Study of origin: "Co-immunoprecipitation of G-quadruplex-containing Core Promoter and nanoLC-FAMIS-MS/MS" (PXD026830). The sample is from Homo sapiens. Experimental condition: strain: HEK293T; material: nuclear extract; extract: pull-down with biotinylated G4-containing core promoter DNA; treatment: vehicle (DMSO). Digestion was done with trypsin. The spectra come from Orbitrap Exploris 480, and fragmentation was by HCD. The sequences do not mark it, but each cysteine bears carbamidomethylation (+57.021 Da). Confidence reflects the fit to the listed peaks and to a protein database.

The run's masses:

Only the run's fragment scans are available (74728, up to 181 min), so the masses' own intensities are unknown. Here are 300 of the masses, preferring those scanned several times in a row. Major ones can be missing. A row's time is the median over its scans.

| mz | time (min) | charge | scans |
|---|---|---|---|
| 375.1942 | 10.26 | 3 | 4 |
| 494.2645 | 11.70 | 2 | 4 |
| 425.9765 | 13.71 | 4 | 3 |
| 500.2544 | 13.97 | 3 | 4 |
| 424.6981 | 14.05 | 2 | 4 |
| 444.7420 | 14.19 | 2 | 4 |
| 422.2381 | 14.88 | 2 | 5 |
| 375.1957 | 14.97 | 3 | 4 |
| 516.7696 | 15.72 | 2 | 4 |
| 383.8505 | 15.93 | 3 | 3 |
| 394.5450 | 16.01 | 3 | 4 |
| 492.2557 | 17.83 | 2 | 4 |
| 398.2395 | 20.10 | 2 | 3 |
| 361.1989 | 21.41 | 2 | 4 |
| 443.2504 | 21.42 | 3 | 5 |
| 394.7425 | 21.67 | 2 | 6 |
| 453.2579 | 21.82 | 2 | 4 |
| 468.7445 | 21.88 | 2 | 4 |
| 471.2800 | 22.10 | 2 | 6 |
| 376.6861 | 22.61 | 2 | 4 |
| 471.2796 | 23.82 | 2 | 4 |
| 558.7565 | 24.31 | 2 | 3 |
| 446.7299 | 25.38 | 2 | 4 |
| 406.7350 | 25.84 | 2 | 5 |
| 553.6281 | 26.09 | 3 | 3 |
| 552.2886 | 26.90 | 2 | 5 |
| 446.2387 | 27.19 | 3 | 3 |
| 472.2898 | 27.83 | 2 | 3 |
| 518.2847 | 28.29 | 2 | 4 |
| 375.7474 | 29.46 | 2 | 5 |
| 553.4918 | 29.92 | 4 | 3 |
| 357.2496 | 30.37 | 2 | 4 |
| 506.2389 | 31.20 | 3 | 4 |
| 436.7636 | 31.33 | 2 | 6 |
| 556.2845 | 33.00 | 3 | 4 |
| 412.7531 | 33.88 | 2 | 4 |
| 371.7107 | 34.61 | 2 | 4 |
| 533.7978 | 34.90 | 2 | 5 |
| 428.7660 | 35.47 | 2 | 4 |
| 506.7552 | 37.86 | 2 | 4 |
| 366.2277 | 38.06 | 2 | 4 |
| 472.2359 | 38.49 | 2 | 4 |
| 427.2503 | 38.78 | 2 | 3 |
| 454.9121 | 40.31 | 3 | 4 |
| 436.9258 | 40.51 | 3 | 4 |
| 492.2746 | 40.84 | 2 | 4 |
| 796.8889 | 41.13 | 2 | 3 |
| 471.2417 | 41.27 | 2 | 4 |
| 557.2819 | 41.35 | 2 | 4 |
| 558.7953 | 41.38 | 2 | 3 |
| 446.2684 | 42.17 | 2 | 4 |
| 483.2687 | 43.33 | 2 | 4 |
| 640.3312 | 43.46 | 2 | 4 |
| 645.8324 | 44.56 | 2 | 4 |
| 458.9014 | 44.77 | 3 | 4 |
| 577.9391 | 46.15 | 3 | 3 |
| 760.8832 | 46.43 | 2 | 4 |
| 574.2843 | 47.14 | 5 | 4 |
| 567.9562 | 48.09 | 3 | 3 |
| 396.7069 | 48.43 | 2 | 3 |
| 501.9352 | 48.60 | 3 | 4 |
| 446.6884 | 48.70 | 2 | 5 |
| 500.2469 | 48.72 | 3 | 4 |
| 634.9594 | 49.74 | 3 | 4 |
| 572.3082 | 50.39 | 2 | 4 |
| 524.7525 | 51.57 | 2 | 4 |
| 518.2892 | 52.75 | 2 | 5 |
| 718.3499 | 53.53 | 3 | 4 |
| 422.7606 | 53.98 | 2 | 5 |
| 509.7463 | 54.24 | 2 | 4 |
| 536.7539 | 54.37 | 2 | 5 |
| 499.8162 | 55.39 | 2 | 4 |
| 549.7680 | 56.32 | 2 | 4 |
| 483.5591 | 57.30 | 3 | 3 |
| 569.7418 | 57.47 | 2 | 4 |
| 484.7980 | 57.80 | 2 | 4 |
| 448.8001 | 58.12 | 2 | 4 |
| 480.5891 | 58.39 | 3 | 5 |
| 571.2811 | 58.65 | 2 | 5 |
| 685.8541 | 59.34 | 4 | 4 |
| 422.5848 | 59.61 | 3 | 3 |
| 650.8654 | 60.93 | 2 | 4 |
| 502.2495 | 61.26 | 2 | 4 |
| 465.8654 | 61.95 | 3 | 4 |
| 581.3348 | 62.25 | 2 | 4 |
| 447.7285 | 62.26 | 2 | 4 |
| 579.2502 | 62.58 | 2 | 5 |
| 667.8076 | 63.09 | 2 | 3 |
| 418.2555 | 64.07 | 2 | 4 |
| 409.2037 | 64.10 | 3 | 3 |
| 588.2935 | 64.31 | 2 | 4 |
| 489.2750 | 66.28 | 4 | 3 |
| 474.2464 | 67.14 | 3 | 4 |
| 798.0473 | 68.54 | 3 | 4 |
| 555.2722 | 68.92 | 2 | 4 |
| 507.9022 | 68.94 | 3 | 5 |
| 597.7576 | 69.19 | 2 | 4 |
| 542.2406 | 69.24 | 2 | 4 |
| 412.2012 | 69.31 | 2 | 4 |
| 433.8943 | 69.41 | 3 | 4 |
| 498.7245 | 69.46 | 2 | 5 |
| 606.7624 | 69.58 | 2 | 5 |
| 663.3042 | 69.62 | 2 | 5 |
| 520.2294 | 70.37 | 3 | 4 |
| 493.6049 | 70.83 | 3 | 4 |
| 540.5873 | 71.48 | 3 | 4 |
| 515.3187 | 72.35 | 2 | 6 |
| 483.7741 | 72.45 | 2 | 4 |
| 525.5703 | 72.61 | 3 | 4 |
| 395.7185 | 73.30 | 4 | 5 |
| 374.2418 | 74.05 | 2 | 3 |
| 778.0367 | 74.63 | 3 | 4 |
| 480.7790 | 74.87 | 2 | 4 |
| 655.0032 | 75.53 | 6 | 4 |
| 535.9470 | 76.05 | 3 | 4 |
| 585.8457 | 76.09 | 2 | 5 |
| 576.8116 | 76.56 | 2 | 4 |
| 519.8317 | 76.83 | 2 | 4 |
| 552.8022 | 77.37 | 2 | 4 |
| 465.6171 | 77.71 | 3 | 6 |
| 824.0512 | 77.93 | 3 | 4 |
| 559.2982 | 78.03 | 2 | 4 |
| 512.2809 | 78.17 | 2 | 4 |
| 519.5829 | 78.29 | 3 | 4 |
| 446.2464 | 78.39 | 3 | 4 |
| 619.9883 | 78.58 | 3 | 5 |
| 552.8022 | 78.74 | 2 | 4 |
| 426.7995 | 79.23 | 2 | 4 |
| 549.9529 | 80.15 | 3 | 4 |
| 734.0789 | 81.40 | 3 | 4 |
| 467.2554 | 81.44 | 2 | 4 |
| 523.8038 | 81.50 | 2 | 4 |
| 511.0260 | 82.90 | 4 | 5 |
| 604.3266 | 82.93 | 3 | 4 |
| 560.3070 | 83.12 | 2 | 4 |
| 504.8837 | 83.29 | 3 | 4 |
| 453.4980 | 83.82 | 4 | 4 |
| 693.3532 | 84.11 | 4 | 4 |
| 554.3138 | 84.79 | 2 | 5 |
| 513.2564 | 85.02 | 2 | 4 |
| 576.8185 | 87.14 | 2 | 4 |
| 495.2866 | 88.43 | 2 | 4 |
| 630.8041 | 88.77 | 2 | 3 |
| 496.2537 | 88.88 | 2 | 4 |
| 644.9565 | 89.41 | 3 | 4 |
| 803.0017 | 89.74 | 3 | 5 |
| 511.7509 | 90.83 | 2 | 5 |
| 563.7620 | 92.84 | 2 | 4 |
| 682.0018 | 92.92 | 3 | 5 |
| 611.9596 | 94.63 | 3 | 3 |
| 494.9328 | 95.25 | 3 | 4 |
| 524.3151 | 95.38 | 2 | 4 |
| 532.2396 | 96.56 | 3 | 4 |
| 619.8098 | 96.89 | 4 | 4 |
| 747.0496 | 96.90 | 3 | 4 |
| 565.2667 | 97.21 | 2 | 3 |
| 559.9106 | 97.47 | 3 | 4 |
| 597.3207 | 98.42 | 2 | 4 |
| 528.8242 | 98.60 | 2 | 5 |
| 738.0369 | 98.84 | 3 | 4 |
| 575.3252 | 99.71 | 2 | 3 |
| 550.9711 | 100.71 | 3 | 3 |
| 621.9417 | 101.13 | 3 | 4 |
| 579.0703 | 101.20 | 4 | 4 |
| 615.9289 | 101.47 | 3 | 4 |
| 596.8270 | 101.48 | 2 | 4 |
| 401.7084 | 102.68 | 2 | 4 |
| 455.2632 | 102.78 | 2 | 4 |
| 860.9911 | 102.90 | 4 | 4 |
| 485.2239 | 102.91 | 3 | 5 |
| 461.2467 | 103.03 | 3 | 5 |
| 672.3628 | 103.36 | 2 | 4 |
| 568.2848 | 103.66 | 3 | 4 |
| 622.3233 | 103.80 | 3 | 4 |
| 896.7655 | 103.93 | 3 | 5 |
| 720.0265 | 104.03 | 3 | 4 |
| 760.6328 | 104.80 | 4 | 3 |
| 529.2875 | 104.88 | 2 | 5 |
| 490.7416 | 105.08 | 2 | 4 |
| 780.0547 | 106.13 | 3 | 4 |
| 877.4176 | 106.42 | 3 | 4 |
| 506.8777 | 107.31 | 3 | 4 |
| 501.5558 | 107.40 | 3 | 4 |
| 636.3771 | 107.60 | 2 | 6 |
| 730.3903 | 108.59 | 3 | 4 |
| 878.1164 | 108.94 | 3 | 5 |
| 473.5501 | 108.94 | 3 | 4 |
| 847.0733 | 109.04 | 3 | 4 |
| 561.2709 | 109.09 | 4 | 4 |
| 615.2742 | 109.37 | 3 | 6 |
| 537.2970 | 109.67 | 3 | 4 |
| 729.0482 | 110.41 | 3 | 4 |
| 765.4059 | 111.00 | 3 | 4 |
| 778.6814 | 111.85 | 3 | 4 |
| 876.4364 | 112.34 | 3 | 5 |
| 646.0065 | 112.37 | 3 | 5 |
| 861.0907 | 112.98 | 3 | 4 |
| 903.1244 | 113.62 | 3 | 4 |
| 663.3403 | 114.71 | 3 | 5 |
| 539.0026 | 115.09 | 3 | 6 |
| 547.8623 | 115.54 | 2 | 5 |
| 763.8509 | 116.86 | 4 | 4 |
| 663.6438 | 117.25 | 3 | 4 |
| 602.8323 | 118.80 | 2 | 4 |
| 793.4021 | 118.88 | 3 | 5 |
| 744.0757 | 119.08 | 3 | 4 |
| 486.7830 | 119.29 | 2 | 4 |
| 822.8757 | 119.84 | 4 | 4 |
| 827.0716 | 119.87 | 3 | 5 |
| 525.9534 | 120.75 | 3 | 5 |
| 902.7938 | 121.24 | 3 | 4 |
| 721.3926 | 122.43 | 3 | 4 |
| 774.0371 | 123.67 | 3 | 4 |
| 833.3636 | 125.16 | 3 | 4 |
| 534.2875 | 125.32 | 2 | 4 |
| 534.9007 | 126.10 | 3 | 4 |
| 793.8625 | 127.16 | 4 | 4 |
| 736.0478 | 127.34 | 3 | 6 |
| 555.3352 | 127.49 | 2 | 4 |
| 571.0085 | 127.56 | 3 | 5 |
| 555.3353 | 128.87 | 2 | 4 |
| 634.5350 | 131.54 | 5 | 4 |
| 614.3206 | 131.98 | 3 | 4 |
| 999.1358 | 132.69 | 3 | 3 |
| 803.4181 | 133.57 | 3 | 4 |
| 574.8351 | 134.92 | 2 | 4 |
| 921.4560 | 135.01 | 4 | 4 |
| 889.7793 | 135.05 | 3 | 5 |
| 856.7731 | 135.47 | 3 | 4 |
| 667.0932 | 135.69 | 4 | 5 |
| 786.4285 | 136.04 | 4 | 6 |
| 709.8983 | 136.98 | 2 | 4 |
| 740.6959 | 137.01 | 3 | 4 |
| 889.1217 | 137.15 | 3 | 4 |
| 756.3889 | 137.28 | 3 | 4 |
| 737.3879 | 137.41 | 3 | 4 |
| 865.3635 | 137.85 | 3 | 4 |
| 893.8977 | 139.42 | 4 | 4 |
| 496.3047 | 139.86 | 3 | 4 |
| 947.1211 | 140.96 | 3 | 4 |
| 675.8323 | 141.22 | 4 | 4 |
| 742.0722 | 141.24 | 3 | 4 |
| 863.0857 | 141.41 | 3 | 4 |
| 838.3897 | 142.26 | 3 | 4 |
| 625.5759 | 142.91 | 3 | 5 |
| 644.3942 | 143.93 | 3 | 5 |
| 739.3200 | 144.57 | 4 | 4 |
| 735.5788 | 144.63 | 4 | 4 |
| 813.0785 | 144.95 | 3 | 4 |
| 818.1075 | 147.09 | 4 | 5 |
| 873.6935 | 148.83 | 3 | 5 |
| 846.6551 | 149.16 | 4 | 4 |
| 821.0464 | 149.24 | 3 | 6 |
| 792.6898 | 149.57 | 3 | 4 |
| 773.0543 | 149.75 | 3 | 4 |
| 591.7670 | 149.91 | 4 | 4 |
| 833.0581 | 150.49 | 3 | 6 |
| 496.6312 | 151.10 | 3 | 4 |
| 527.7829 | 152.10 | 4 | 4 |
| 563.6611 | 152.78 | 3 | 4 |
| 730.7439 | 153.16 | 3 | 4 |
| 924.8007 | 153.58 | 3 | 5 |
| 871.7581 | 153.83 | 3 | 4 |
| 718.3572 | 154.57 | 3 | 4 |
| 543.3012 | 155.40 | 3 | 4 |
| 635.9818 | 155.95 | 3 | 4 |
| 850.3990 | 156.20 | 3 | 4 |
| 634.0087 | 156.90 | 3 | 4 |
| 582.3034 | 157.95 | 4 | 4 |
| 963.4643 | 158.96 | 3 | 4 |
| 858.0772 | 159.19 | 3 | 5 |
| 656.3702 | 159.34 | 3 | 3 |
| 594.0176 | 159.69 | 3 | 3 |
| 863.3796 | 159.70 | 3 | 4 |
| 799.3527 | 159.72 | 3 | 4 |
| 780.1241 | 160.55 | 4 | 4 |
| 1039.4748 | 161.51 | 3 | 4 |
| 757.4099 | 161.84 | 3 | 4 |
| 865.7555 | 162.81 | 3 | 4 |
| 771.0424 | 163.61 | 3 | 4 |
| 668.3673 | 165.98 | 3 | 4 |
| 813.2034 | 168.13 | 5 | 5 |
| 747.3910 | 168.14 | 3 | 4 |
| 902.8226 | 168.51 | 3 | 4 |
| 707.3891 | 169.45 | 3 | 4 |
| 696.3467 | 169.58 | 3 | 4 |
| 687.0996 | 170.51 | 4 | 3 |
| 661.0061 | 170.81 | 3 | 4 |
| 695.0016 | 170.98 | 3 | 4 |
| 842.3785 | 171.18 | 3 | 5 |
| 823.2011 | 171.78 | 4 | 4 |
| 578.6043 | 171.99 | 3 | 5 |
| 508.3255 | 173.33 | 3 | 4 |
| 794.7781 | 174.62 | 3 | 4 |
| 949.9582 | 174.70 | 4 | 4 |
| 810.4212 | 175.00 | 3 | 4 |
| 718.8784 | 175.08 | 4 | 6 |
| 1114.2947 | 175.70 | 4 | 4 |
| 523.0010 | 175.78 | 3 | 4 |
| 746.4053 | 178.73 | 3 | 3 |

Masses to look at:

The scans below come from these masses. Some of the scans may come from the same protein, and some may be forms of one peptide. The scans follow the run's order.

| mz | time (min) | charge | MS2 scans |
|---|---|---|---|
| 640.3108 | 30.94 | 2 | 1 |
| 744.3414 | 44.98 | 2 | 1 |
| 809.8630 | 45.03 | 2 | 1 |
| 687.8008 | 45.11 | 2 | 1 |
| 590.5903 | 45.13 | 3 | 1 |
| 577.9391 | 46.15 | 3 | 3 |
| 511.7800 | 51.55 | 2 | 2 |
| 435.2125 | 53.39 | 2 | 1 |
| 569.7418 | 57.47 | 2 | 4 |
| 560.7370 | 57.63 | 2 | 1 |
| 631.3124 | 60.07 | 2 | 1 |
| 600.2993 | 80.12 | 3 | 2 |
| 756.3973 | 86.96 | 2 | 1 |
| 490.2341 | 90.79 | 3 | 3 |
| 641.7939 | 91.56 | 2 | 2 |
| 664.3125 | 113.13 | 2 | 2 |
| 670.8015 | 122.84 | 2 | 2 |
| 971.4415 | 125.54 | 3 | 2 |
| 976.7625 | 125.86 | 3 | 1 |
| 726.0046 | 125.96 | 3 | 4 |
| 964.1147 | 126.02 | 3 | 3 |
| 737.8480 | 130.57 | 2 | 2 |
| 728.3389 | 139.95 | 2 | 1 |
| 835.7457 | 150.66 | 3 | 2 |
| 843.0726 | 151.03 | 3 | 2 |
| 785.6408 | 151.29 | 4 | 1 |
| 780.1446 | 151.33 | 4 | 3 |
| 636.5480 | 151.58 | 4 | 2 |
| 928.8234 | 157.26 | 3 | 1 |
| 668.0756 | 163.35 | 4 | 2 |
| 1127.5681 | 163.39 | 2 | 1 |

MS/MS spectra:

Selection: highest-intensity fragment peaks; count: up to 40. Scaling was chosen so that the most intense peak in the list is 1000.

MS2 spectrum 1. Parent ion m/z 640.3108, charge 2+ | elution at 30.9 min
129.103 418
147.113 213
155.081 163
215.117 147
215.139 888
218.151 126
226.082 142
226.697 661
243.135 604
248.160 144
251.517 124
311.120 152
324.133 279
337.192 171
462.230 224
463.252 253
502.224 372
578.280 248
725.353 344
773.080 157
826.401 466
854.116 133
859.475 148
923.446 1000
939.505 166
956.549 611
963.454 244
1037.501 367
Peak annotations: 147.113 = y1 +K | 248.160 = y2 +T | 463.252 = y4 +SQ | 578.280 = y5 +D | 725.353 = y6 +F | 826.401 = y7 +T | 923.446 = y8 +P | 462.230 = y8++ | 1037.501 = y9 +N | 243.135 = b2 +IE | 129.103 = y1-H2O | 215.139 = a2
Hits: {"IENPTFDSQTK": "99%"}

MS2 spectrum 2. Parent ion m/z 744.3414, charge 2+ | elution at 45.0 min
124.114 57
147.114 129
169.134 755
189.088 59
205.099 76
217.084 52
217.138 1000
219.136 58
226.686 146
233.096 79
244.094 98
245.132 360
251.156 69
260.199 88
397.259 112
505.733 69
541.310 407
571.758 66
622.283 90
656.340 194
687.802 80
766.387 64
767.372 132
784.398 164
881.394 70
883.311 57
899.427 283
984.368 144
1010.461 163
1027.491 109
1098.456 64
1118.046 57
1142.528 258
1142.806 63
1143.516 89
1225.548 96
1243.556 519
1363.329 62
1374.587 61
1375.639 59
Peak annotations: 147.114 = y1 +K | 260.199 = y2 +I | 397.259 = y3 +H | 541.310 = y5 +GS | 656.340 = y6 +D | 784.398 = y7 +Q | 899.427 = y8 +D | 1027.491 = y9 +Q | 1142.528 = y10 +D | 571.758 = y10++ | 1243.556 = y11 +T | 622.283 = y11++ | 1374.587 = y12 +M | 687.802 = y12++ | 245.132 = b2 +IM | 766.387 = y7-H2O | 767.372 = y7-NH3 | 1010.461 = y9-NH3 | 505.733 = y9-NH3++ | 1225.548 = y11-H2O | 217.138 = a2 | 189.088 = TD-CO internal | 205.099 = MT-CO internal | 217.084 = TD internal | 233.096 = MT internal | 244.094 = DQ internal
Hits: {"IMTDQDQDGSHIK": "99%"}

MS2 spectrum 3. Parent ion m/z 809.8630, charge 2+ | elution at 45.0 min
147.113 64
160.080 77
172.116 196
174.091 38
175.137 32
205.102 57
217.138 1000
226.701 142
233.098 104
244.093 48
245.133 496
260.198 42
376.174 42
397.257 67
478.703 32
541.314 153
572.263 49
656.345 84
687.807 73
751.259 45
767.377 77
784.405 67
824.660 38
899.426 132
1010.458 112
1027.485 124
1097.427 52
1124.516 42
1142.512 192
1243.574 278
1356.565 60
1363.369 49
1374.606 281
Compared with scan 2, this peptide measures about 131.04 Da heavier. The peaks in common include that scan's y6, y7, y8, y9, y10, y11, y12 and y12++. Moved by the same mass: scan 2's b2 to 376.174 (b3 here).
Peak annotations: 147.113 = y1 +K | 260.198 = y2 +I | 397.257 = y3 +H | 541.314 = y5 +GS | 656.345 = y6 +D | 784.405 = y7 +Q | 899.426 = y8 +D | 1027.485 = y9 +Q | 1142.512 = y10 +D | 1243.574 = y11 +T | 1374.606 = y12 +M | 687.807 = y12++ | 245.133 = b2 +MI | 376.174 = b3 +M | 767.377 = y7-NH3 | 1010.458 = y9-NH3 | 1124.516 = y10-H2O | 217.138 = a2 | 205.102 = MT-CO internal | 233.098 = MT internal | 244.093 = DQ internal
Hits: {"MIMTDQDQDGSHIK": "99%"}

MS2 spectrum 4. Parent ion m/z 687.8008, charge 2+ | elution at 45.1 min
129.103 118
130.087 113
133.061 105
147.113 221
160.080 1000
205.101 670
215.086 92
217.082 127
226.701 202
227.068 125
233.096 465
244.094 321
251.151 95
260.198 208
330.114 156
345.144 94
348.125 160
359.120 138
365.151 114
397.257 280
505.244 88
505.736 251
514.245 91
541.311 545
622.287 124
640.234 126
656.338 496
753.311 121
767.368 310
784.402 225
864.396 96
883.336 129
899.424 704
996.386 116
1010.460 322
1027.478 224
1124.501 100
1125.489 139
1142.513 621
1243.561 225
Relative to scan 2, the neutral mass is about 113.08 Da lighter. Recurring here: that scan's y5, y6, y7, y8, y9, y10, y11 and y11++.
Peak annotations: 147.113 = y1 +K | 260.198 = y2 +I | 397.257 = y3 +H | 541.311 = y5 +GS | 656.338 = y6 +D | 784.402 = y7 +Q | 899.424 = y8 +D | 1027.478 = y9 +Q | 514.245 = y9++ | 1142.513 = y10 +D | 1243.561 = y11 +T | 622.287 = y11++ | 233.096 = b2 +MT | 348.125 = b3 +D | 129.103 = y1-H2O | 130.087 = y1-NH3 | 767.368 = y7-NH3 | 1010.460 = y9-NH3 | 505.244 = y9-H2O++ | 505.736 = y9-NH3++ | 1124.501 = y10-H2O | 1125.489 = y10-NH3 | 215.086 = b2-H2O | 330.114 = b3-H2O | 205.101 = a2 | 217.082 = TD internal | 244.094 = DQ internal | 251.151 = HI internal | 345.144 = TDQ internal | 359.120 = DQD internal
Hits: {"MTDQDQDGSHIK": "99%"}

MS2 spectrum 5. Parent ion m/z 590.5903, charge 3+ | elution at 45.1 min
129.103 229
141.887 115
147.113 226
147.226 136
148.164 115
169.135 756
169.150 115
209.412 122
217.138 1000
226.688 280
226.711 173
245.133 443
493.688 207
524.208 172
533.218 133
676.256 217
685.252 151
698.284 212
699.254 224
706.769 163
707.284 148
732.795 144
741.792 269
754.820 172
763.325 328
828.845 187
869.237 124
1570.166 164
Peak annotations: 147.113 = y1 +K | 533.218 = y9++ | 763.325 = y13++ | 828.845 = y14++ +M | 245.133 = b2 +IM | 129.103 = y1-H2O | 217.138 = a2
Hits: {"IMIMTDQDQDGSHIK and a potassium ion in place of a proton (+37.956 Da), position not fixed by the fragments": "40%"}

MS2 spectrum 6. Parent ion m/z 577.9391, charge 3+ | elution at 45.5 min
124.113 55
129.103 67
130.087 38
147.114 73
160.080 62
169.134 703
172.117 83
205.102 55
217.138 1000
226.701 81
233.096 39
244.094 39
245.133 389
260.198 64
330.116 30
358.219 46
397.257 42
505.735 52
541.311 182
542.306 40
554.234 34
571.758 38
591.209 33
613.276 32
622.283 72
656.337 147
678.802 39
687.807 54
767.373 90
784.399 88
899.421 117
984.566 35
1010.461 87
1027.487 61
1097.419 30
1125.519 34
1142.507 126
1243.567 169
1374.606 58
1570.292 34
Against scan 3, this peptide measures about 113.08 Da heavier. The peaks in common include that scan's y6, y7, y8, y9, y10, y11, y12 and y12++. Moved by the same mass: that scan's b2 to 358.219 (b3 here).
Peak annotations: 147.114 = y1 +K | 260.198 = y2 +I | 397.257 = y3 +H | 541.311 = y5 +GS | 656.337 = y6 +D | 784.399 = y7 +Q | 899.421 = y8 +D | 1027.487 = y9 +Q | 1142.507 = y10 +D | 571.758 = y10++ | 1243.567 = y11 +T | 622.283 = y11++ | 1374.606 = y12 +M | 687.807 = y12++ | 245.133 = b2 +IM | 358.219 = b3 +I | 129.103 = y1-H2O | 130.087 = y1-NH3 | 767.373 = y7-NH3 | 1010.461 = y9-NH3 | 505.735 = y9-NH3++ | 613.276 = y11-H2O++ | 678.802 = y12-H2O++ | 217.138 = a2 | 205.102 = MT-CO internal | 233.096 = MT internal | 244.094 = DQ internal
Hits: {"IMIMTDQDQDGSHIK": "99%"}

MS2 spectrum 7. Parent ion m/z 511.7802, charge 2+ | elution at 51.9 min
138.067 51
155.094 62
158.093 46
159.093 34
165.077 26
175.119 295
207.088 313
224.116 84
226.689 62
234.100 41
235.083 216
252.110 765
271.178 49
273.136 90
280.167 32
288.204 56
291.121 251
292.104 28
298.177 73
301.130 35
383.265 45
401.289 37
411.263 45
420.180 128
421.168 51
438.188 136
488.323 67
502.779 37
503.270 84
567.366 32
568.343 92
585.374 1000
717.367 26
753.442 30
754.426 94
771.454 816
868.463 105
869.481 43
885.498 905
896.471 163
Peak annotations: 175.119 = y1 +R | 288.204 = y2 +L | 401.289 = y3 +L | 488.323 = y4 +S | 585.374 = y5 +P | 771.454 = y6 +W | 885.498 = y7 +N | 252.110 = b2 +HN | 438.188 = b3 +W | 158.093 = y1-NH3 | 271.178 = y2-NH3 | 567.366 = y5-H2O | 568.343 = y5-NH3 | 753.442 = y6-H2O | 754.426 = y6-NH3 | 868.463 = y7-NH3 | 234.100 = b2-H2O | 235.083 = b2-NH3 | 420.180 = b3-H2O | 421.168 = b3-NH3 | 224.116 = a2 | 502.779 = prec-H2O++ | 503.270 = prec-NH3++ | 273.136 = NW-CO internal | 280.167 = PSL-H2O internal | 298.177 = PSL internal | 301.130 = NW internal | 411.263 = PSLL internal | 159.093 = W immonium
Hits: {"HNWPSLLR": "99%"}

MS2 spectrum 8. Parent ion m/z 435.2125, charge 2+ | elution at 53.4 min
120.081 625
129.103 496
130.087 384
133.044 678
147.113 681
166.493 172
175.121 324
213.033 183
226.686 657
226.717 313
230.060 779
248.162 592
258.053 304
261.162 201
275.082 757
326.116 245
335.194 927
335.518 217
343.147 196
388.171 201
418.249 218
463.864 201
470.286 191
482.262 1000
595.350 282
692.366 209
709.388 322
Peak annotations: 147.113 = y1 +K | 248.162 = y2 +T | 335.194 = y3 +S | 482.262 = y4 +F | 595.350 = y5 +I | 709.388 = y6 +N | 275.082 = b2 +CN | 388.171 = b3 +I | 129.103 = y1-H2O | 130.087 = y1-NH3 | 692.366 = y6-NH3 | 258.053 = b2-NH3 | 133.044 = a1 | 261.162 = IF internal | 120.081 = F immonium
Hits: {"CNIFSTK": "99%"}

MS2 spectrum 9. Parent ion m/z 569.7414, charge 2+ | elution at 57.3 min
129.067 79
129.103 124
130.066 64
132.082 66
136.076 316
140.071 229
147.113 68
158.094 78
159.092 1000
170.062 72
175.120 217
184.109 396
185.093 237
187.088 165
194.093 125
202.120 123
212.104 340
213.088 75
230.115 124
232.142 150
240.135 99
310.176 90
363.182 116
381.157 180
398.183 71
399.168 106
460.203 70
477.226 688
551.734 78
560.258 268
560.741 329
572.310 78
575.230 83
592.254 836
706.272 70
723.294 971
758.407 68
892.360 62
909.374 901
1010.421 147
Peak annotations: 175.120 = y1 +R | 232.142 = y2 +G | 363.182 = y3 +M | 477.226 = y4 +N | 592.254 = y5 +D | 723.294 = y6 +M | 909.374 = y7 +W | 1010.421 = y8 +T | 230.115 = b2 +QT | 158.094 = y1-NH3 | 460.203 = y4-NH3 | 575.230 = y5-NH3 | 706.272 = y6-NH3 | 212.104 = b2-H2O | 213.088 = b2-NH3 | 398.183 = b3-H2O | 399.168 = b3-NH3 | 202.120 = a2 | 560.741 = prec-H2O++ | 159.092 = W immonium
Hits: {"QTWMDNMGR": "99%"}

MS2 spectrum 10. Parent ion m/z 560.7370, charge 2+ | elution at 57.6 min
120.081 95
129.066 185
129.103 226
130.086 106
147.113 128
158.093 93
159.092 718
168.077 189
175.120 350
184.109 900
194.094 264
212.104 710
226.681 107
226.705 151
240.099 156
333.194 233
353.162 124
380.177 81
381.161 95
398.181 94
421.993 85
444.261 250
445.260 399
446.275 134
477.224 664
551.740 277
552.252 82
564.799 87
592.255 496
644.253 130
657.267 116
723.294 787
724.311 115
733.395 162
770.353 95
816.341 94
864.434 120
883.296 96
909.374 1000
Against scan 9, this peptide measures about 18.01 Da lighter. The peaks in common include that scan's y1, y4, y5, y6 and y7. Moved by the same mass: that scan's b2 to 212.104.
Peak annotations: 175.120 = y1 +R | 477.224 = y4 +NMG | 592.255 = y5 +D | 723.294 = y6 +M | 909.374 = y7 +W | 212.104 = b2 +QT(-h2o) | 398.181 = b3 +W | 644.253 = b5 +MD | 158.093 = y1-NH3 | 194.094 = b2-H2O | 380.177 = b3-H2O | 381.161 = b3-NH3 | 184.109 = a2 | 551.740 = prec-H2O++ | 159.092 = W immonium
Hits: {"QT(-h2o)WMDNMGR": "90%"}

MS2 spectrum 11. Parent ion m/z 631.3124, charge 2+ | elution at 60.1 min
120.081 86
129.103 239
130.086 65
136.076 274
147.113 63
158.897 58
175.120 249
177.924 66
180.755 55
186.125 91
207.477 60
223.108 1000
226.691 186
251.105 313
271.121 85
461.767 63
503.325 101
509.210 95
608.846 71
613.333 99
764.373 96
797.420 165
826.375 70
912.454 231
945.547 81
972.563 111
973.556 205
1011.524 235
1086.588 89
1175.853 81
Peak annotations: 147.113 = y1 +K | 503.325 = y4 +LKD | 797.420 = y6 +MY | 912.454 = y7 +D | 1011.524 = y8 +V | 251.105 = b2 +SY | 129.103 = y1-H2O | 130.086 = y1-NH3 | 223.108 = a2 | 509.210 = YVDM internal | 136.076 = Y immonium
Hits: {"SYVDMYLKDK": "99%"}

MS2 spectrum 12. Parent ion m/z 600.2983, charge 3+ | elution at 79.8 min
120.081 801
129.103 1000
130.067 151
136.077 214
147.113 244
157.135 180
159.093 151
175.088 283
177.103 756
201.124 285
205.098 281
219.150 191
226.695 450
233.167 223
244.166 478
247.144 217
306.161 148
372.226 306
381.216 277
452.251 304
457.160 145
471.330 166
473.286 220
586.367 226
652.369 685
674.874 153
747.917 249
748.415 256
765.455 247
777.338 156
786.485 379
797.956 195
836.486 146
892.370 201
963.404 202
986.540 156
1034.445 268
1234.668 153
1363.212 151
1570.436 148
Peak annotations: 147.113 = y1 +K | 381.216 = y3 +FS | 452.251 = y4 +A | 652.369 = y6 +SL | 765.455 = y7 +I | 836.486 = y8 +A | 777.338 = b7 | 892.370 = b8 +D | 963.404 = b9 +A | 1034.445 = b10 +A | 129.103 = y1-H2O | 748.415 = y7-NH3 | 457.160 = PEDD internal | 120.081 = F immonium | 136.077 = Y immonium
Hits: {"KYSGPEDDAAISLAFSK": "99%"}

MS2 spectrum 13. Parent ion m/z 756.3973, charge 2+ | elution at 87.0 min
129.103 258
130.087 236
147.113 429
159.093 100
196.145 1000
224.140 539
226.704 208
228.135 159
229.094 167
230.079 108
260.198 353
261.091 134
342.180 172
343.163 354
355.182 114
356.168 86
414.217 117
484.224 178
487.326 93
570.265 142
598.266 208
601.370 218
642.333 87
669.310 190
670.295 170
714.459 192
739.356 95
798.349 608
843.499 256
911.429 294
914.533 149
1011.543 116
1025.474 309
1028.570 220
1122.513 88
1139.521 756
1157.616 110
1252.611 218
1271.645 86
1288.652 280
Peak annotations: none
Hits: unidentified

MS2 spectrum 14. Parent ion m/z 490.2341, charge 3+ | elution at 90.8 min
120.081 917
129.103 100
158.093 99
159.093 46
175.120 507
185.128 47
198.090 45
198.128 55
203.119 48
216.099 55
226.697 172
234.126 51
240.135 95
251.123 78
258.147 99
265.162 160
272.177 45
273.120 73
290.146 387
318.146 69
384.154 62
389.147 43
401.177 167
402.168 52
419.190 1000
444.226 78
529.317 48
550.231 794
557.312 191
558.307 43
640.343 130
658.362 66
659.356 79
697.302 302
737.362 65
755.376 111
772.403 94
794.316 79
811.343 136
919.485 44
Peak annotations: 175.120 = y1 +R | 290.146 = y2 +D | 419.190 = y3 +E | 550.231 = y4 +M | 697.302 = y5 +F | 811.343 = y6 +N | 258.147 = b2 +KE | 444.226 = b3 +W | 557.312 = b4 +L | 658.362 = b5 +T | 772.403 = b6 +N | 158.093 = y1-NH3 | 273.120 = y2-NH3 | 401.177 = y3-H2O | 402.168 = y3-NH3 | 794.316 = y6-NH3 | 240.135 = b2-H2O | 640.343 = b5-H2O | 755.376 = b6-NH3 | 529.317 = a4 | 198.090 = TN-H2O internal | 216.099 = TN internal | 120.081 = F immonium | 159.093 = W immonium
Hits: {"KEWLTNFMEDR": "99%"}

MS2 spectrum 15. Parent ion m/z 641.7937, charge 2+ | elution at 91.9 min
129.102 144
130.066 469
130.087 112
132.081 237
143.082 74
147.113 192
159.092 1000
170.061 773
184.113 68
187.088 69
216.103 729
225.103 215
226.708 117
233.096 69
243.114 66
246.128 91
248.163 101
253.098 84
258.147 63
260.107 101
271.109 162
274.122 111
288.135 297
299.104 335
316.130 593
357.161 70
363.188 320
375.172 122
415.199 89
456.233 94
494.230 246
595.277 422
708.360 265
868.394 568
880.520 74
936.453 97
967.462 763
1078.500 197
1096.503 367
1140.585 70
Peak annotations: 147.113 = y1 +K | 363.188 = y3 +SE | 494.230 = y4 +M | 595.277 = y5 +T | 708.360 = y6 +L | 868.394 = y7 +C | 967.462 = y8 +V | 1096.503 = y9 +E | 316.130 = b2 +WE | 415.199 = b3 +V | 129.102 = y1-H2O | 130.087 = y1-NH3 | 258.147 = y2-H2O | 1078.500 = y9-H2O | 288.135 = a2 | 233.096 = TM internal | 246.128 = CL-CO internal | 260.107 = VC internal | 274.122 = CL internal | 357.161 = CLT-H2O internal | 375.172 = CLT internal | 159.092 = W immonium
Hits: {"WEVCLTMSEK": "99%"}

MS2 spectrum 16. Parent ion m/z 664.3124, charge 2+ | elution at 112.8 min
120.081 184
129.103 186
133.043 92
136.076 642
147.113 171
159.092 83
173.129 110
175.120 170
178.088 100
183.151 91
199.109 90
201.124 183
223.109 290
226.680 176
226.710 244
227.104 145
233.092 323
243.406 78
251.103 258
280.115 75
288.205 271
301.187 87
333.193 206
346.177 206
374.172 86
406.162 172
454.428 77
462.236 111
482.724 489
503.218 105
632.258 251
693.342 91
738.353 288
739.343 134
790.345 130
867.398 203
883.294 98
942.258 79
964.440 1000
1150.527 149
Peak annotations: 147.113 = y1 +K | 333.193 = y2 +W | 462.236 = y3 +E | 738.353 = y5 +FE | 867.398 = y6 +E | 964.440 = y7 +P | 482.724 = y7++ | 251.103 = b2 +YS | 129.103 = y1-H2O | 233.092 = b2-H2O | 346.177 = b3-H2O | 223.109 = a2 | 173.129 = SL-CO internal | 199.109 = PE-CO internal | 201.124 = SL internal | 227.104 = PE internal | 374.172 = PEF internal | 406.162 = EFE internal | 503.218 = PEFE internal | 632.258 = PEFEE internal | 120.081 = F immonium | 136.076 = Y immonium | 159.092 = W immonium
Hits: {"YSLPEFEEWK": "99%"}

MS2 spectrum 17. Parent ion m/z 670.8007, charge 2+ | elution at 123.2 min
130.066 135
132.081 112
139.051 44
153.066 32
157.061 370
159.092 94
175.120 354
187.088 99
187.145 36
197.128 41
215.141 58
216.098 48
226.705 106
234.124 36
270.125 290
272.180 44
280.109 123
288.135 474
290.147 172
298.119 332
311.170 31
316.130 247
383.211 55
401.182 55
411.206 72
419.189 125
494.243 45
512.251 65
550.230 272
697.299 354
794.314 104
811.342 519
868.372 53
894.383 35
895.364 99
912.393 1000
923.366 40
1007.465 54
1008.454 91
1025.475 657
Compared with scan 14, the neutral mass is about 128.09 Da lighter. Shared peaks include that scan's y1, y2, y3, y4, y5 and y6. Shifted by that mass: scan 14's b3 to 316.130 (b2 here).
Peak annotations: 175.120 = y1 +R | 290.147 = y2 +D | 419.189 = y3 +E | 550.230 = y4 +M | 697.299 = y5 +F | 811.342 = y6 +N | 912.393 = y7 +T | 1025.475 = y8 +L | 316.130 = b2 +EW | 401.182 = y3-H2O | 794.314 = y6-NH3 | 894.383 = y7-H2O | 895.364 = y7-NH3 | 1007.465 = y8-H2O | 1008.454 = y8-NH3 | 298.119 = b2-H2O | 411.206 = b3-H2O | 512.251 = b4-H2O | 288.135 = a2 | 187.145 = LT-CO internal | 197.128 = LT-H2O internal | 215.141 = LT internal | 216.098 = TN internal | 159.092 = W immonium
Hits: {"EWLTNFMEDR": "99%"}

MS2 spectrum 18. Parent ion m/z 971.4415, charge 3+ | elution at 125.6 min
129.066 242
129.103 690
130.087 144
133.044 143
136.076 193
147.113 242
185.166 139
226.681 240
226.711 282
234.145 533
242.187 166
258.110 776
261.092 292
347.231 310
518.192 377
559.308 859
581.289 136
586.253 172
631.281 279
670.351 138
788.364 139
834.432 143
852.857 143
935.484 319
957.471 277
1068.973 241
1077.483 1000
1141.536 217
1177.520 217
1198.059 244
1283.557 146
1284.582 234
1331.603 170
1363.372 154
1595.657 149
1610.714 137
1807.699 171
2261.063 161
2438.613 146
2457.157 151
Peak annotations: 147.113 = y1 +K | 234.145 = y2 +S | 347.231 = y3 +L | 559.308 = y5 +PD | 834.432 = y7 +FQ | 935.484 = y8 +T | 1077.483 = y18++ | 1141.536 = y19++ +K | 1198.059 = y20++ +L | 129.066 = b2 +AG | 258.110 = b3 +E | 518.192 = b5 +ME | 631.281 = b6 +L | 852.857 = b15++ | 1177.520 = b20++ | 1283.557 = b22++ +PD | 129.103 = y1-H2O | 130.087 = y1-NH3 | 670.351 = y6-NH3 | 1068.973 = y18-NH3++ | 242.187 = LK internal | 261.092 = EM internal | 133.044 = C(cam) immonium | 136.076 = Y immonium
Hits: {"AGEMELKPFNGEDYTCITFQPDLSK, carrying a sodium ion in place of a proton (+21.982 Da) at an undetermined site": "90%"}

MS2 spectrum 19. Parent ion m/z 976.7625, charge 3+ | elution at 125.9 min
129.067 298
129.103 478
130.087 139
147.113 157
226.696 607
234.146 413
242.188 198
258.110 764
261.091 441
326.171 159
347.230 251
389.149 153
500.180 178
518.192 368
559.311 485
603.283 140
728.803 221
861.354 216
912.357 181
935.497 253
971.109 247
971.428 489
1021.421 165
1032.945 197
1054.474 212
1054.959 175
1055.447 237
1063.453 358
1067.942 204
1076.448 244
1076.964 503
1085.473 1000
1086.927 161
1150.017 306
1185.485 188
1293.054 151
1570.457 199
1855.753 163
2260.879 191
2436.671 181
Peak annotations: 147.113 = y1 +K | 234.146 = y2 +S | 347.230 = y3 +L | 559.311 = y5 +PD | 935.497 = y8 +TFQ | 1085.473 = y18++ | 129.067 = b2 +AG | 258.110 = b3 +E | 389.149 = b4 +M | 518.192 = b5 +E | 728.803 = b13++ | 1185.485 = b20++ | 129.103 = y1-H2O | 130.087 = y1-NH3 | 1076.448 = y18-H2O++ | 1076.964 = y18-NH3++ | 500.180 = b5-H2O | 242.188 = LK internal | 261.091 = EM internal | 326.171 = PDL internal
Hits: {"AGEMELKPFNGEDYTCITFQPDLSK + a calcium ion in place of two protons (+37.947 Da) (site open)": "40%"}

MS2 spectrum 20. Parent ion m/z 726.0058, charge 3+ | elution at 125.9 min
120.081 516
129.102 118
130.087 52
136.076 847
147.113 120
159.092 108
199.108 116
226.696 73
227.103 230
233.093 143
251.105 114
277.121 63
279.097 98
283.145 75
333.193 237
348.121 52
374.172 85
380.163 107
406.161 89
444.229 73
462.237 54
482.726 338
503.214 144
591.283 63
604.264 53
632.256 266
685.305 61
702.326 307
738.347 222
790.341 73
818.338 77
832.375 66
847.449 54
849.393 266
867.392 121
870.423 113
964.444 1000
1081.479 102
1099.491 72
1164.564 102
Against scan 16, the neutral mass is about 848.39 Da heavier. Recurring here: that scan's y1, y2, y3, y5, y6, y7 and y7++. Shifted by that mass: that scan's b2 to 1099.491 (b9 here).
Peak annotations: 147.113 = y1 +K | 333.193 = y2 +W | 462.237 = y3 +E | 591.283 = y4 +E | 738.347 = y5 +F | 867.392 = y6 +E | 964.444 = y7 +P | 482.726 = y7++ | 1164.564 = y9 +SL | 702.326 = b6 | 849.393 = b7 +F | 1099.491 = b9 +YS | 129.102 = y1-H2O | 130.087 = y1-NH3 | 444.229 = y3-H2O | 685.305 = b6-NH3 | 832.375 = b7-NH3 | 1081.479 = b9-H2O | 199.108 = PE-CO internal | 227.103 = PE internal | 233.093 = YS-H2O internal | 251.105 = YS internal | 277.121 = EF internal | 374.172 = PEF internal | 406.161 = EFE internal | 503.214 = PEFE internal | 632.256 = PEFEE internal | 818.338 = PEFEEW internal | 120.081 = F immonium | 136.076 = Y immonium | 159.092 = W immonium
Hits: {"NKQEMAFYSLPEFEEWK": "99%"}

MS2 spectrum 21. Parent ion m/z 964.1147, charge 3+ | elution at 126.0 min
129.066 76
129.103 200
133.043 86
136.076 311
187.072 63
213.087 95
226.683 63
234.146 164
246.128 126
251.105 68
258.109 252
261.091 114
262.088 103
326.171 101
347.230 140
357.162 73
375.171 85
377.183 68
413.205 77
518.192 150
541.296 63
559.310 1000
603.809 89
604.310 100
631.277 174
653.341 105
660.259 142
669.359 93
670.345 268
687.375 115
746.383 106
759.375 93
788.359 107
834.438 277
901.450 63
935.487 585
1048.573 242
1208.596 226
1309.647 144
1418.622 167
Relative to scan 18, the neutral mass is about 21.98 Da lighter. Shared peaks include that scan's b3, b5, b6, y2, y3, y5, y7 and y8.
Peak annotations: 234.146 = y2 +SK | 347.230 = y3 +L | 559.310 = y5 +PD | 687.375 = y6 +Q | 834.438 = y7 +F | 935.487 = y8 +T | 1048.573 = y9 +I | 1208.596 = y10 +C | 1309.647 = y11 +T | 129.066 = b2 +AG | 258.109 = b3 +E | 518.192 = b5 +ME | 631.277 = b6 +L | 759.375 = b7 +K | 1418.622 = b13 | 129.103 = y1-H2O | 541.296 = y5-H2O | 669.359 = y6-H2O | 670.345 = y6-NH3 | 187.072 = GE internal | 213.087 = PD internal | 261.091 = EM internal | 262.088 = TC internal | 326.171 = PDL internal | 357.162 = TCI-H2O internal | 375.171 = TCI internal | 377.183 = TFQ internal | 413.205 = PDLS internal | 133.043 = C(cam) immonium | 136.076 = Y immonium
Hits: {"AGEMELKPFNGEDYTCITFQPDLSK": "99%"}

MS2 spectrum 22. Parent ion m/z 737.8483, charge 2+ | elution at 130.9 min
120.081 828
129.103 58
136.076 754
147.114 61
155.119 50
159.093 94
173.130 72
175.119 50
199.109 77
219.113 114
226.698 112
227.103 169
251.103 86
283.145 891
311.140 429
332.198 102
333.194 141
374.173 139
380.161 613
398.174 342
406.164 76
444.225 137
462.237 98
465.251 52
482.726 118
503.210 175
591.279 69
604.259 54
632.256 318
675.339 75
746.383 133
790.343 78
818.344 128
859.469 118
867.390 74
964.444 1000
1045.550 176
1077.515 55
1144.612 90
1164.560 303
Compared with scan 16, the neutral mass is about 147.07 Da heavier. The peaks in common include that scan's y1, y2, y3, y6, y7 and y7++. Moved by the same mass: scan 16's b2 to 398.174 (b3 here).
Peak annotations: 147.114 = y1 +K | 333.194 = y2 +W | 462.237 = y3 +E | 591.279 = y4 +E | 867.390 = y6 +EF | 964.444 = y7 +P | 482.726 = y7++ | 1164.560 = y9 +SL | 311.140 = b2 +FY | 398.174 = b3 +S | 129.103 = y1-H2O | 444.225 = y3-H2O | 380.161 = b3-H2O | 283.145 = a2 | 199.109 = PE-CO internal | 227.103 = PE internal | 251.103 = YS internal | 374.173 = PEF internal | 406.164 = EFE internal | 632.256 = PEFEE internal | 818.344 = PEFEEW internal | 120.081 = F immonium | 136.076 = Y immonium | 159.093 = W immonium
Hits: {"FYSLPEFEEWK": "99%"}

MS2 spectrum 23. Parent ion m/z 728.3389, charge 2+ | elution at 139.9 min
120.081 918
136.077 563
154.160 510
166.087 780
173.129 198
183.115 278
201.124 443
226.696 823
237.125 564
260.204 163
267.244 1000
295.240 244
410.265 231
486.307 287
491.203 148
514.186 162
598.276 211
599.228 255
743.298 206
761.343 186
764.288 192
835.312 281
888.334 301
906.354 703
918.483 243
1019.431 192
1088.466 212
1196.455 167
Peak annotations: 166.087 = y1 +F | 237.125 = y2 +A | 764.288 = b7 | 835.312 = b8 +A | 906.354 = b9 +A | 1019.431 = b10 +I | 888.334 = b9-H2O | 1088.466 = b11-H2O | 173.129 = IS-CO internal | 183.115 = IS-H2O internal | 201.124 = IS internal | 120.081 = F immonium | 136.077 = Y immonium
Hits: {"YSGPEDDAAISLAF": "90%"}

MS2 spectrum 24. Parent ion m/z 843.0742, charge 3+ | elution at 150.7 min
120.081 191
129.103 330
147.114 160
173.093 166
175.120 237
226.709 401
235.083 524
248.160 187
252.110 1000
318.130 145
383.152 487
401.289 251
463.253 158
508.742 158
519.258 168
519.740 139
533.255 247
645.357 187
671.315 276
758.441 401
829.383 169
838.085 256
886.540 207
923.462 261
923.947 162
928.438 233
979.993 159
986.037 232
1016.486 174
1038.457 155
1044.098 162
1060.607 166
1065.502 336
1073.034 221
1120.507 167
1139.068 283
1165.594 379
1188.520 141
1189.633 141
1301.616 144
Compared with scan 1, this peptide measures about 1247.59 Da heavier. Recurring here: that scan's y1, y2, y4 and y8.
Peak annotations: 147.114 = y1 +K | 248.160 = y2 +T | 463.253 = y4 +SQ | 923.462 = y8 | 519.258 = y9++ +N | 1188.520 = y10 +E(na) | 1301.616 = y11 +I | 979.993 = y17++ | 1073.034 = y18++ +W | 252.110 = b2 +NH | 383.152 = b3 +M | 829.383 = b6 +WIF | 928.438 = b7 +V | 129.103 = y1-H2O | 235.083 = b2-NH3 | 318.130 = MW internal | 120.081 = F immonium
Hits: {"NHMWIFVNALIENPTFDSQTK, carrying a sodium ion in place of a proton (+21.982 Da) at an undetermined site": "90%"}

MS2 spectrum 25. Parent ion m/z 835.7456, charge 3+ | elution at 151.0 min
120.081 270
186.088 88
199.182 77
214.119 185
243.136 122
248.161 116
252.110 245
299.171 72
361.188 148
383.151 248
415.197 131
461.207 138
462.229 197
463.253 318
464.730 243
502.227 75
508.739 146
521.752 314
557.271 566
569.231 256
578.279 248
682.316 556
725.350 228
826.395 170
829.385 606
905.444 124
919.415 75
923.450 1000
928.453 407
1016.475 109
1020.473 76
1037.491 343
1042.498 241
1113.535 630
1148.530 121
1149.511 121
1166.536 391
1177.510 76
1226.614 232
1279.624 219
Against scan 24, the neutral mass is about 21.99 Da lighter. Shared peaks include that scan's b2, b3, b6, b7, y2, y4 and y8. Moved by the same mass: scan 24's y10 to 1166.536, y11 to 1279.624.
Peak annotations: 248.161 = y2 +TK | 463.253 = y4 +SQ | 578.279 = y5 +D | 725.350 = y6 +F | 826.395 = y7 +T | 923.450 = y8 +P | 462.229 = y8++ | 1037.491 = y9 +N | 1166.536 = y10 +E | 1279.624 = y11 +I | 252.110 = b2 +NH | 383.151 = b3 +M | 569.231 = b4 +W | 682.316 = b5 +I | 829.385 = b6 +F | 415.197 = b6++ | 928.453 = b7 +V | 464.730 = b7++ | 1042.498 = b8 +N | 521.752 = b8++ | 1113.535 = b9 +A | 557.271 = b9++ | 1226.614 = b10 +L | 905.444 = y8-H2O | 1020.473 = y9-NH3 | 1148.530 = y10-H2O | 1149.511 = y10-NH3 | 186.088 = NA internal | 214.119 = VN internal | 243.136 = IE internal | 299.171 = NAL internal | 361.188 = FVN internal | 461.207 = PTFD internal | 120.081 = F immonium
Hits: {"NHMWIFVNALIENPTFDSQTK": "99%"}

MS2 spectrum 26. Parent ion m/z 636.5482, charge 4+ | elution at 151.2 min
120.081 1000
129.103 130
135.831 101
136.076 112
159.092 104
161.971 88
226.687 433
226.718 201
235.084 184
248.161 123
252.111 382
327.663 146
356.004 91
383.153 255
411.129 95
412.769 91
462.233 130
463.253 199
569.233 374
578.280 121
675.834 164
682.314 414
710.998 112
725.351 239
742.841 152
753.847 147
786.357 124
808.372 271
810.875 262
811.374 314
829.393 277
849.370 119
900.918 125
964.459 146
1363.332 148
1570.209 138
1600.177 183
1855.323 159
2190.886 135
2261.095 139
Compared with scan 25, the neutral mass is about 37.95 Da heavier. The peaks in common include scan 25's b4, b5, b6, y2, y4, y5, y6 and y8++.
Peak annotations: 248.161 = y2 +TK | 463.253 = y4 +SQ | 578.280 = y5 +D | 725.351 = y6 +F | 462.233 = y8++ +PT | 808.372 = y14++ | 252.111 = b2 +NH | 383.153 = b3 +M | 569.233 = b4 +W | 682.314 = b5 +I | 829.393 = b6 +F | 753.847 = b12++ | 810.875 = b13++ +N | 129.103 = y1-H2O | 742.841 = y13-NH3++ | 235.084 = b2-NH3 | 811.374 = b6-H2O | 900.918 = b15-H2O++ | 120.081 = F immonium | 159.092 = W immonium
Hits: {"NHMWIFVNALIENPTFDSQTK with a calcium ion in place of two protons (+37.947 Da) (unlocalised)": "90%"}

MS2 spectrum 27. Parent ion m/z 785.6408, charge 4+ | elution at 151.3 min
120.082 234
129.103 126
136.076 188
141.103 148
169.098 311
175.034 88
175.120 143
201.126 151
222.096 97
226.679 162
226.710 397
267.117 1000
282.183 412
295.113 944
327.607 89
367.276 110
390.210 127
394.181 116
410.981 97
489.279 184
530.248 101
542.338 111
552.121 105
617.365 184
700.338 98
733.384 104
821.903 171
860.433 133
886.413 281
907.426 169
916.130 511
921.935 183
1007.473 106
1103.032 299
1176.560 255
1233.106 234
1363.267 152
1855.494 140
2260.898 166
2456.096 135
Peak annotations: 175.120 = y1 +R | 390.210 = y4 +TGG | 489.279 = y5 +V | 1103.032 = y20++ | 1176.560 = y21++ +F | 1233.106 = y22++ +I | 916.130 = y25+++ +PAL | 295.113 = b2 +MY | 394.181 = b3 +V | 267.117 = a2 | 141.103 = PA-CO internal | 169.098 = PA internal | 201.126 = VT internal | 282.183 = PAL internal | 542.338 = PALIF internal | 120.082 = F immonium | 136.076 = Y immonium
Hits: {"MYVPALIFGQLLTSSNYDDDEKKVTGGR with a sodium ion in place of a proton (+21.982 Da); the site is not settled": "40%"}

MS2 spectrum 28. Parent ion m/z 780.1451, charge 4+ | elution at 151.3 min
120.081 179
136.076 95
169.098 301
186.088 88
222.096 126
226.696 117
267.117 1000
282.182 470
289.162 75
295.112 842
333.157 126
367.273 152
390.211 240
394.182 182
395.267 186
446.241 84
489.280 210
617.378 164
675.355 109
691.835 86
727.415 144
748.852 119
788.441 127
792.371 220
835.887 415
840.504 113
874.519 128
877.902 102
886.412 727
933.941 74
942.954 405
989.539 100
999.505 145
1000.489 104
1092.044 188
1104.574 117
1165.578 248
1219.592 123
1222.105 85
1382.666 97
Peak annotations: 289.162 = y3 +GGR | 390.211 = y4 +T | 489.280 = y5 +V | 617.378 = y6 +K | 874.519 = y8 +EK | 989.539 = y9 +D | 1104.574 = y10 +D | 1219.592 = y11 +D | 1382.666 = y12 +Y | 691.835 = y12++ | 748.852 = y13++ +N | 792.371 = y14++ +S | 835.887 = y15++ +S | 886.412 = y16++ +T | 942.954 = y17++ +L | 999.505 = y18++ +L | 1092.044 = y20++ +GQ | 1165.578 = y21++ +F | 1222.105 = y22++ +I | 295.112 = b2 +MY | 394.182 = b3 +V | 675.355 = b6 +PAL | 788.441 = b7 +I | 877.902 = y16-NH3++ | 933.941 = y17-H2O++ | 267.117 = a2 | 169.098 = PA internal | 186.088 = GQ internal | 282.182 = PAL internal | 333.157 = FGQ internal | 395.267 = PALI internal | 446.241 = IFGQ internal | 120.081 = F immonium | 136.076 = Y immonium
Hits: {"MYVPALIFGQLLTSSNYDDDEKKVTGGR": "99%"}

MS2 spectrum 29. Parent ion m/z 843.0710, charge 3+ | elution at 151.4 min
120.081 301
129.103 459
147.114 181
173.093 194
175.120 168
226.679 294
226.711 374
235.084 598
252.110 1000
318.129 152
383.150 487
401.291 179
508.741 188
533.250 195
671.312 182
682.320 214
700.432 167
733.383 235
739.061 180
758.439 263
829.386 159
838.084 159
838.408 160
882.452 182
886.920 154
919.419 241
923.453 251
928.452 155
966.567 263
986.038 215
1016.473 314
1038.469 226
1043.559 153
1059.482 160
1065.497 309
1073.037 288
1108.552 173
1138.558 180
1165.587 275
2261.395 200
The same neutral mass and time as scan 24, whose b2, b3, b6, b7, y8 and y18++ recur. So this is probably the same peptide, although on its own this scan gives no match.
Peak annotations: none
Hits: unidentified

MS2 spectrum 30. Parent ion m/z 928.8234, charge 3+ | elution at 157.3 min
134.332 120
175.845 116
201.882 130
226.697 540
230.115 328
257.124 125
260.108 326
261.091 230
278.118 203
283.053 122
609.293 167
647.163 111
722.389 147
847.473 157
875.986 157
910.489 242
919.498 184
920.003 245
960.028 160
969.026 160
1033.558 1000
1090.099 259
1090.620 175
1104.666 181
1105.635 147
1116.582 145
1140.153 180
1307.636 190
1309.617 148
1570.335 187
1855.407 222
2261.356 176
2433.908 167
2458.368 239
Peak annotations: 278.118 = y2 +QM | 230.115 = b2 +TQ | 609.293 = b5 +LEH | 722.389 = b6 +I | 1104.666 = b9 +LLR | 847.473 = b14++ | 875.986 = b15++ +G | 919.498 = b16++ +S | 969.026 = b17++ +V | 1033.558 = b18++ +E | 1090.099 = b19++ +L | 260.108 = y2-H2O | 261.091 = y2-NH3 | 910.489 = b16-H2O++ | 960.028 = b17-H2O++ | 257.124 = QQ internal | 920.003 = b16++ isotope
Hits: {"TQLEHILLRPDTYIGSVELVTQQM": "90%"}

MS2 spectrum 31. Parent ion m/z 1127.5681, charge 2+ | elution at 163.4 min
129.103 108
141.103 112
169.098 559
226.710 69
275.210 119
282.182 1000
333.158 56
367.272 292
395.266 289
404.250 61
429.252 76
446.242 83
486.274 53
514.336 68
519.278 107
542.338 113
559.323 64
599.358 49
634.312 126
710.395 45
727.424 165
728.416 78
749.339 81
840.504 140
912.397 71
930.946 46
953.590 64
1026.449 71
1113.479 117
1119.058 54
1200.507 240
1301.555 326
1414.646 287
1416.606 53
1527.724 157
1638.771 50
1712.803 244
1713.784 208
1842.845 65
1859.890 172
Peak annotations: 275.210 = y2 +KK | 404.250 = y3 +E | 519.278 = y4 +D | 634.312 = y5 +D | 749.339 = y6 +D | 912.397 = y7 +Y | 1026.449 = y8 +N | 1113.479 = y9 +S | 1200.507 = y10 +S | 1301.555 = y11 +T | 1414.646 = y12 +L | 1527.724 = y13 +L | 1712.803 = y15 +GQ | 1859.890 = y16 +F | 169.098 = b2 +PA | 282.182 = b3 +L | 395.266 = b4 +I | 542.338 = b5 +F | 599.358 = b6 +G | 727.424 = b7 +Q | 840.504 = b8 +L | 953.590 = b9 +L | 129.103 = y1-H2O | 1638.771 = y14-NH3 | 1842.845 = y16-NH3 | 710.395 = b7-NH3 | 141.103 = a2 | 367.272 = a4 | 1119.058 = prec-NH3++ | 333.158 = FGQ internal | 446.242 = IFGQ internal
Hits: {"PALIFGQLLTSSNYDDDEKK": "99%"}

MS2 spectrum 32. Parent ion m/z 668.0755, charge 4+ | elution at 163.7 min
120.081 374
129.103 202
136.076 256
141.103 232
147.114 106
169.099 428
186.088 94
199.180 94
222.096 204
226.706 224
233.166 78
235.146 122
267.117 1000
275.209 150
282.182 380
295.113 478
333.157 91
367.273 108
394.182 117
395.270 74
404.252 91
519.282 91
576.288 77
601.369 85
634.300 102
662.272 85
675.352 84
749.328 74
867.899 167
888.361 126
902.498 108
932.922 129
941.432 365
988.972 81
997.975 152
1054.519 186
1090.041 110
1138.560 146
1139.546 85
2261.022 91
Relative to scan 31, this peptide measures about 415.15 Da heavier. Recurring here: that scan's y2, y3, y4 and y5.
Peak annotations: 147.114 = y1 +K | 275.209 = y2 +K | 404.252 = y3 +E | 519.282 = y4 +D | 634.300 = y5 +D | 662.272 = y11++ | 867.899 = y15++ | 941.432 = y16++ +F | 997.975 = y17++ +I | 1054.519 = y18++ +L | 1090.041 = y19++ +A | 1138.560 = y20++ +P | 295.113 = b2 +MY | 394.182 = b3 +V | 675.352 = b6 +PAL | 129.103 = y1-H2O | 932.922 = y16-NH3++ | 988.972 = y17-H2O++ | 267.117 = a2 | 141.103 = PA-CO internal | 169.099 = PA internal | 186.088 = GQ internal | 282.182 = PAL internal | 333.157 = FGQ internal | 395.270 = PALI internal | 120.081 = F immonium | 136.076 = Y immonium
Hits: {"MYVPALIFGQLLTSSNYDDDEKK with a sodium ion in place of a proton (+21.982 Da); the site is not settled": "90%"}

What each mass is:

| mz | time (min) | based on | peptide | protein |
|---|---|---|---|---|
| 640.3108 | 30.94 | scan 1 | IENPTFDSQTK | TOP2A (or a close relative) |
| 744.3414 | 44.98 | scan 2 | IMTDQDQDGSHIK | TOP2A (or a close relative) |
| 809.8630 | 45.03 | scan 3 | MIMTDQDQDGSHIK | TOP2A (or a close relative) |
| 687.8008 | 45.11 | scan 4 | MTDQDQDGSHIK | TOP2A (or a close relative) |
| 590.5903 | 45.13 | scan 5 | IMIMTDQDQDGSHIK plus a potassium ion in place of a proton (+37.956 Da), site not determined (only a guess) | TOP2A (or a close relative), if the peptide is right |
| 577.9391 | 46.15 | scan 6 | IMIMTDQDQDGSHIK | TOP2A (or a close relative) |
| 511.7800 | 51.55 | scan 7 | HNWPSLLR | TOP2A |
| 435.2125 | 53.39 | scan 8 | CNIFSTK | TOP2A (or a close relative) |
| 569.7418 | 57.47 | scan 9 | QTWMDNMGR | TOP2A |
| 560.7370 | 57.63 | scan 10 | QT(-h2o)WMDNMGR | TOP2A |
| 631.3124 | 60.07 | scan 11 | SYVDMYLKDK | TOP2A |
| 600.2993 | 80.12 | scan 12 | KYSGPEDDAAISLAFSK | TOP2A |
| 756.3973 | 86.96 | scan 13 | unknown | - |
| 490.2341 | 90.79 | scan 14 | KEWLTNFMEDR | TOP2A (or a close relative) |
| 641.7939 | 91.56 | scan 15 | WEVCLTMSEK | TOP2A |
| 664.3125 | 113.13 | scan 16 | YSLPEFEEWK | TOP2A |
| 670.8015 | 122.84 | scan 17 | EWLTNFMEDR | TOP2A (or a close relative) |
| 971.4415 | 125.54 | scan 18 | AGEMELKPFNGEDYTCITFQPDLSK plus a sodium ion in place of a proton (+21.982 Da), site not determined | TOP2A |
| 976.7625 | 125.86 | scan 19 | AGEMELKPFNGEDYTCITFQPDLSK and a calcium ion in place of two protons (+37.947 Da), position not fixed by the fragments (only a guess) | TOP2A, if the peptide is right |
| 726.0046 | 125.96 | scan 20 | NKQEMAFYSLPEFEEWK | TOP2A |
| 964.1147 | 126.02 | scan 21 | AGEMELKPFNGEDYTCITFQPDLSK | TOP2A |
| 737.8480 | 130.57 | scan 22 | FYSLPEFEEWK | TOP2A |
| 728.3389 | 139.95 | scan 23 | YSGPEDDAAISLAF | TOP2A |
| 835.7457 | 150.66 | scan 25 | NHMWIFVNALIENPTFDSQTK | TOP2A |
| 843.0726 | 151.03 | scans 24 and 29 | NHMWIFVNALIENPTFDSQTK plus a sodium ion in place of a proton (+21.982 Da), site not determined | TOP2A |
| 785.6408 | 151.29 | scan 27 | MYVPALIFGQLLTSSNYDDDEKKVTGGR and a sodium ion in place of a proton (+21.982 Da), position not fixed by the fragments (only a guess) | TOP2A, if the peptide is right |
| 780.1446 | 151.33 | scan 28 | MYVPALIFGQLLTSSNYDDDEKKVTGGR | TOP2A |
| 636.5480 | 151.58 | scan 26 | NHMWIFVNALIENPTFDSQTK, carrying a calcium ion in place of two protons (+37.947 Da) at an undetermined site | TOP2A |
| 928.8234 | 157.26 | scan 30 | TQLEHILLRPDTYIGSVELVTQQM | TOP2A |
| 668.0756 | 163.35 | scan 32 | MYVPALIFGQLLTSSNYDDDEKK with a sodium ion in place of a proton (+21.982 Da); the site is not settled | TOP2A |
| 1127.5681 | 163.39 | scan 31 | PALIFGQLLTSSNYDDDEKK | TOP2A (or a close relative) |

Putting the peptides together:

- Scans 1, 2, 3, 4, 6, 7, 8, 9, 10, 11, 12, 14, 15, 16, 17, 18, 20, 21, 22, 23, 24, 25, 26, 28, 30, 31 and 32: 23 peptides of DNA topoisomerase 2-alpha (TOP2A, P11388). These scans cover residues 38-61, 135-162, 170-176, 192-225, 269-278, 297-306, 358-378, 536-550, 559-566, 583-599, 639-655 and 662-672 of its 1531 residues. 9 of the peptides could also come from a close relative. Scans 5, 19 and 27 may belong here too.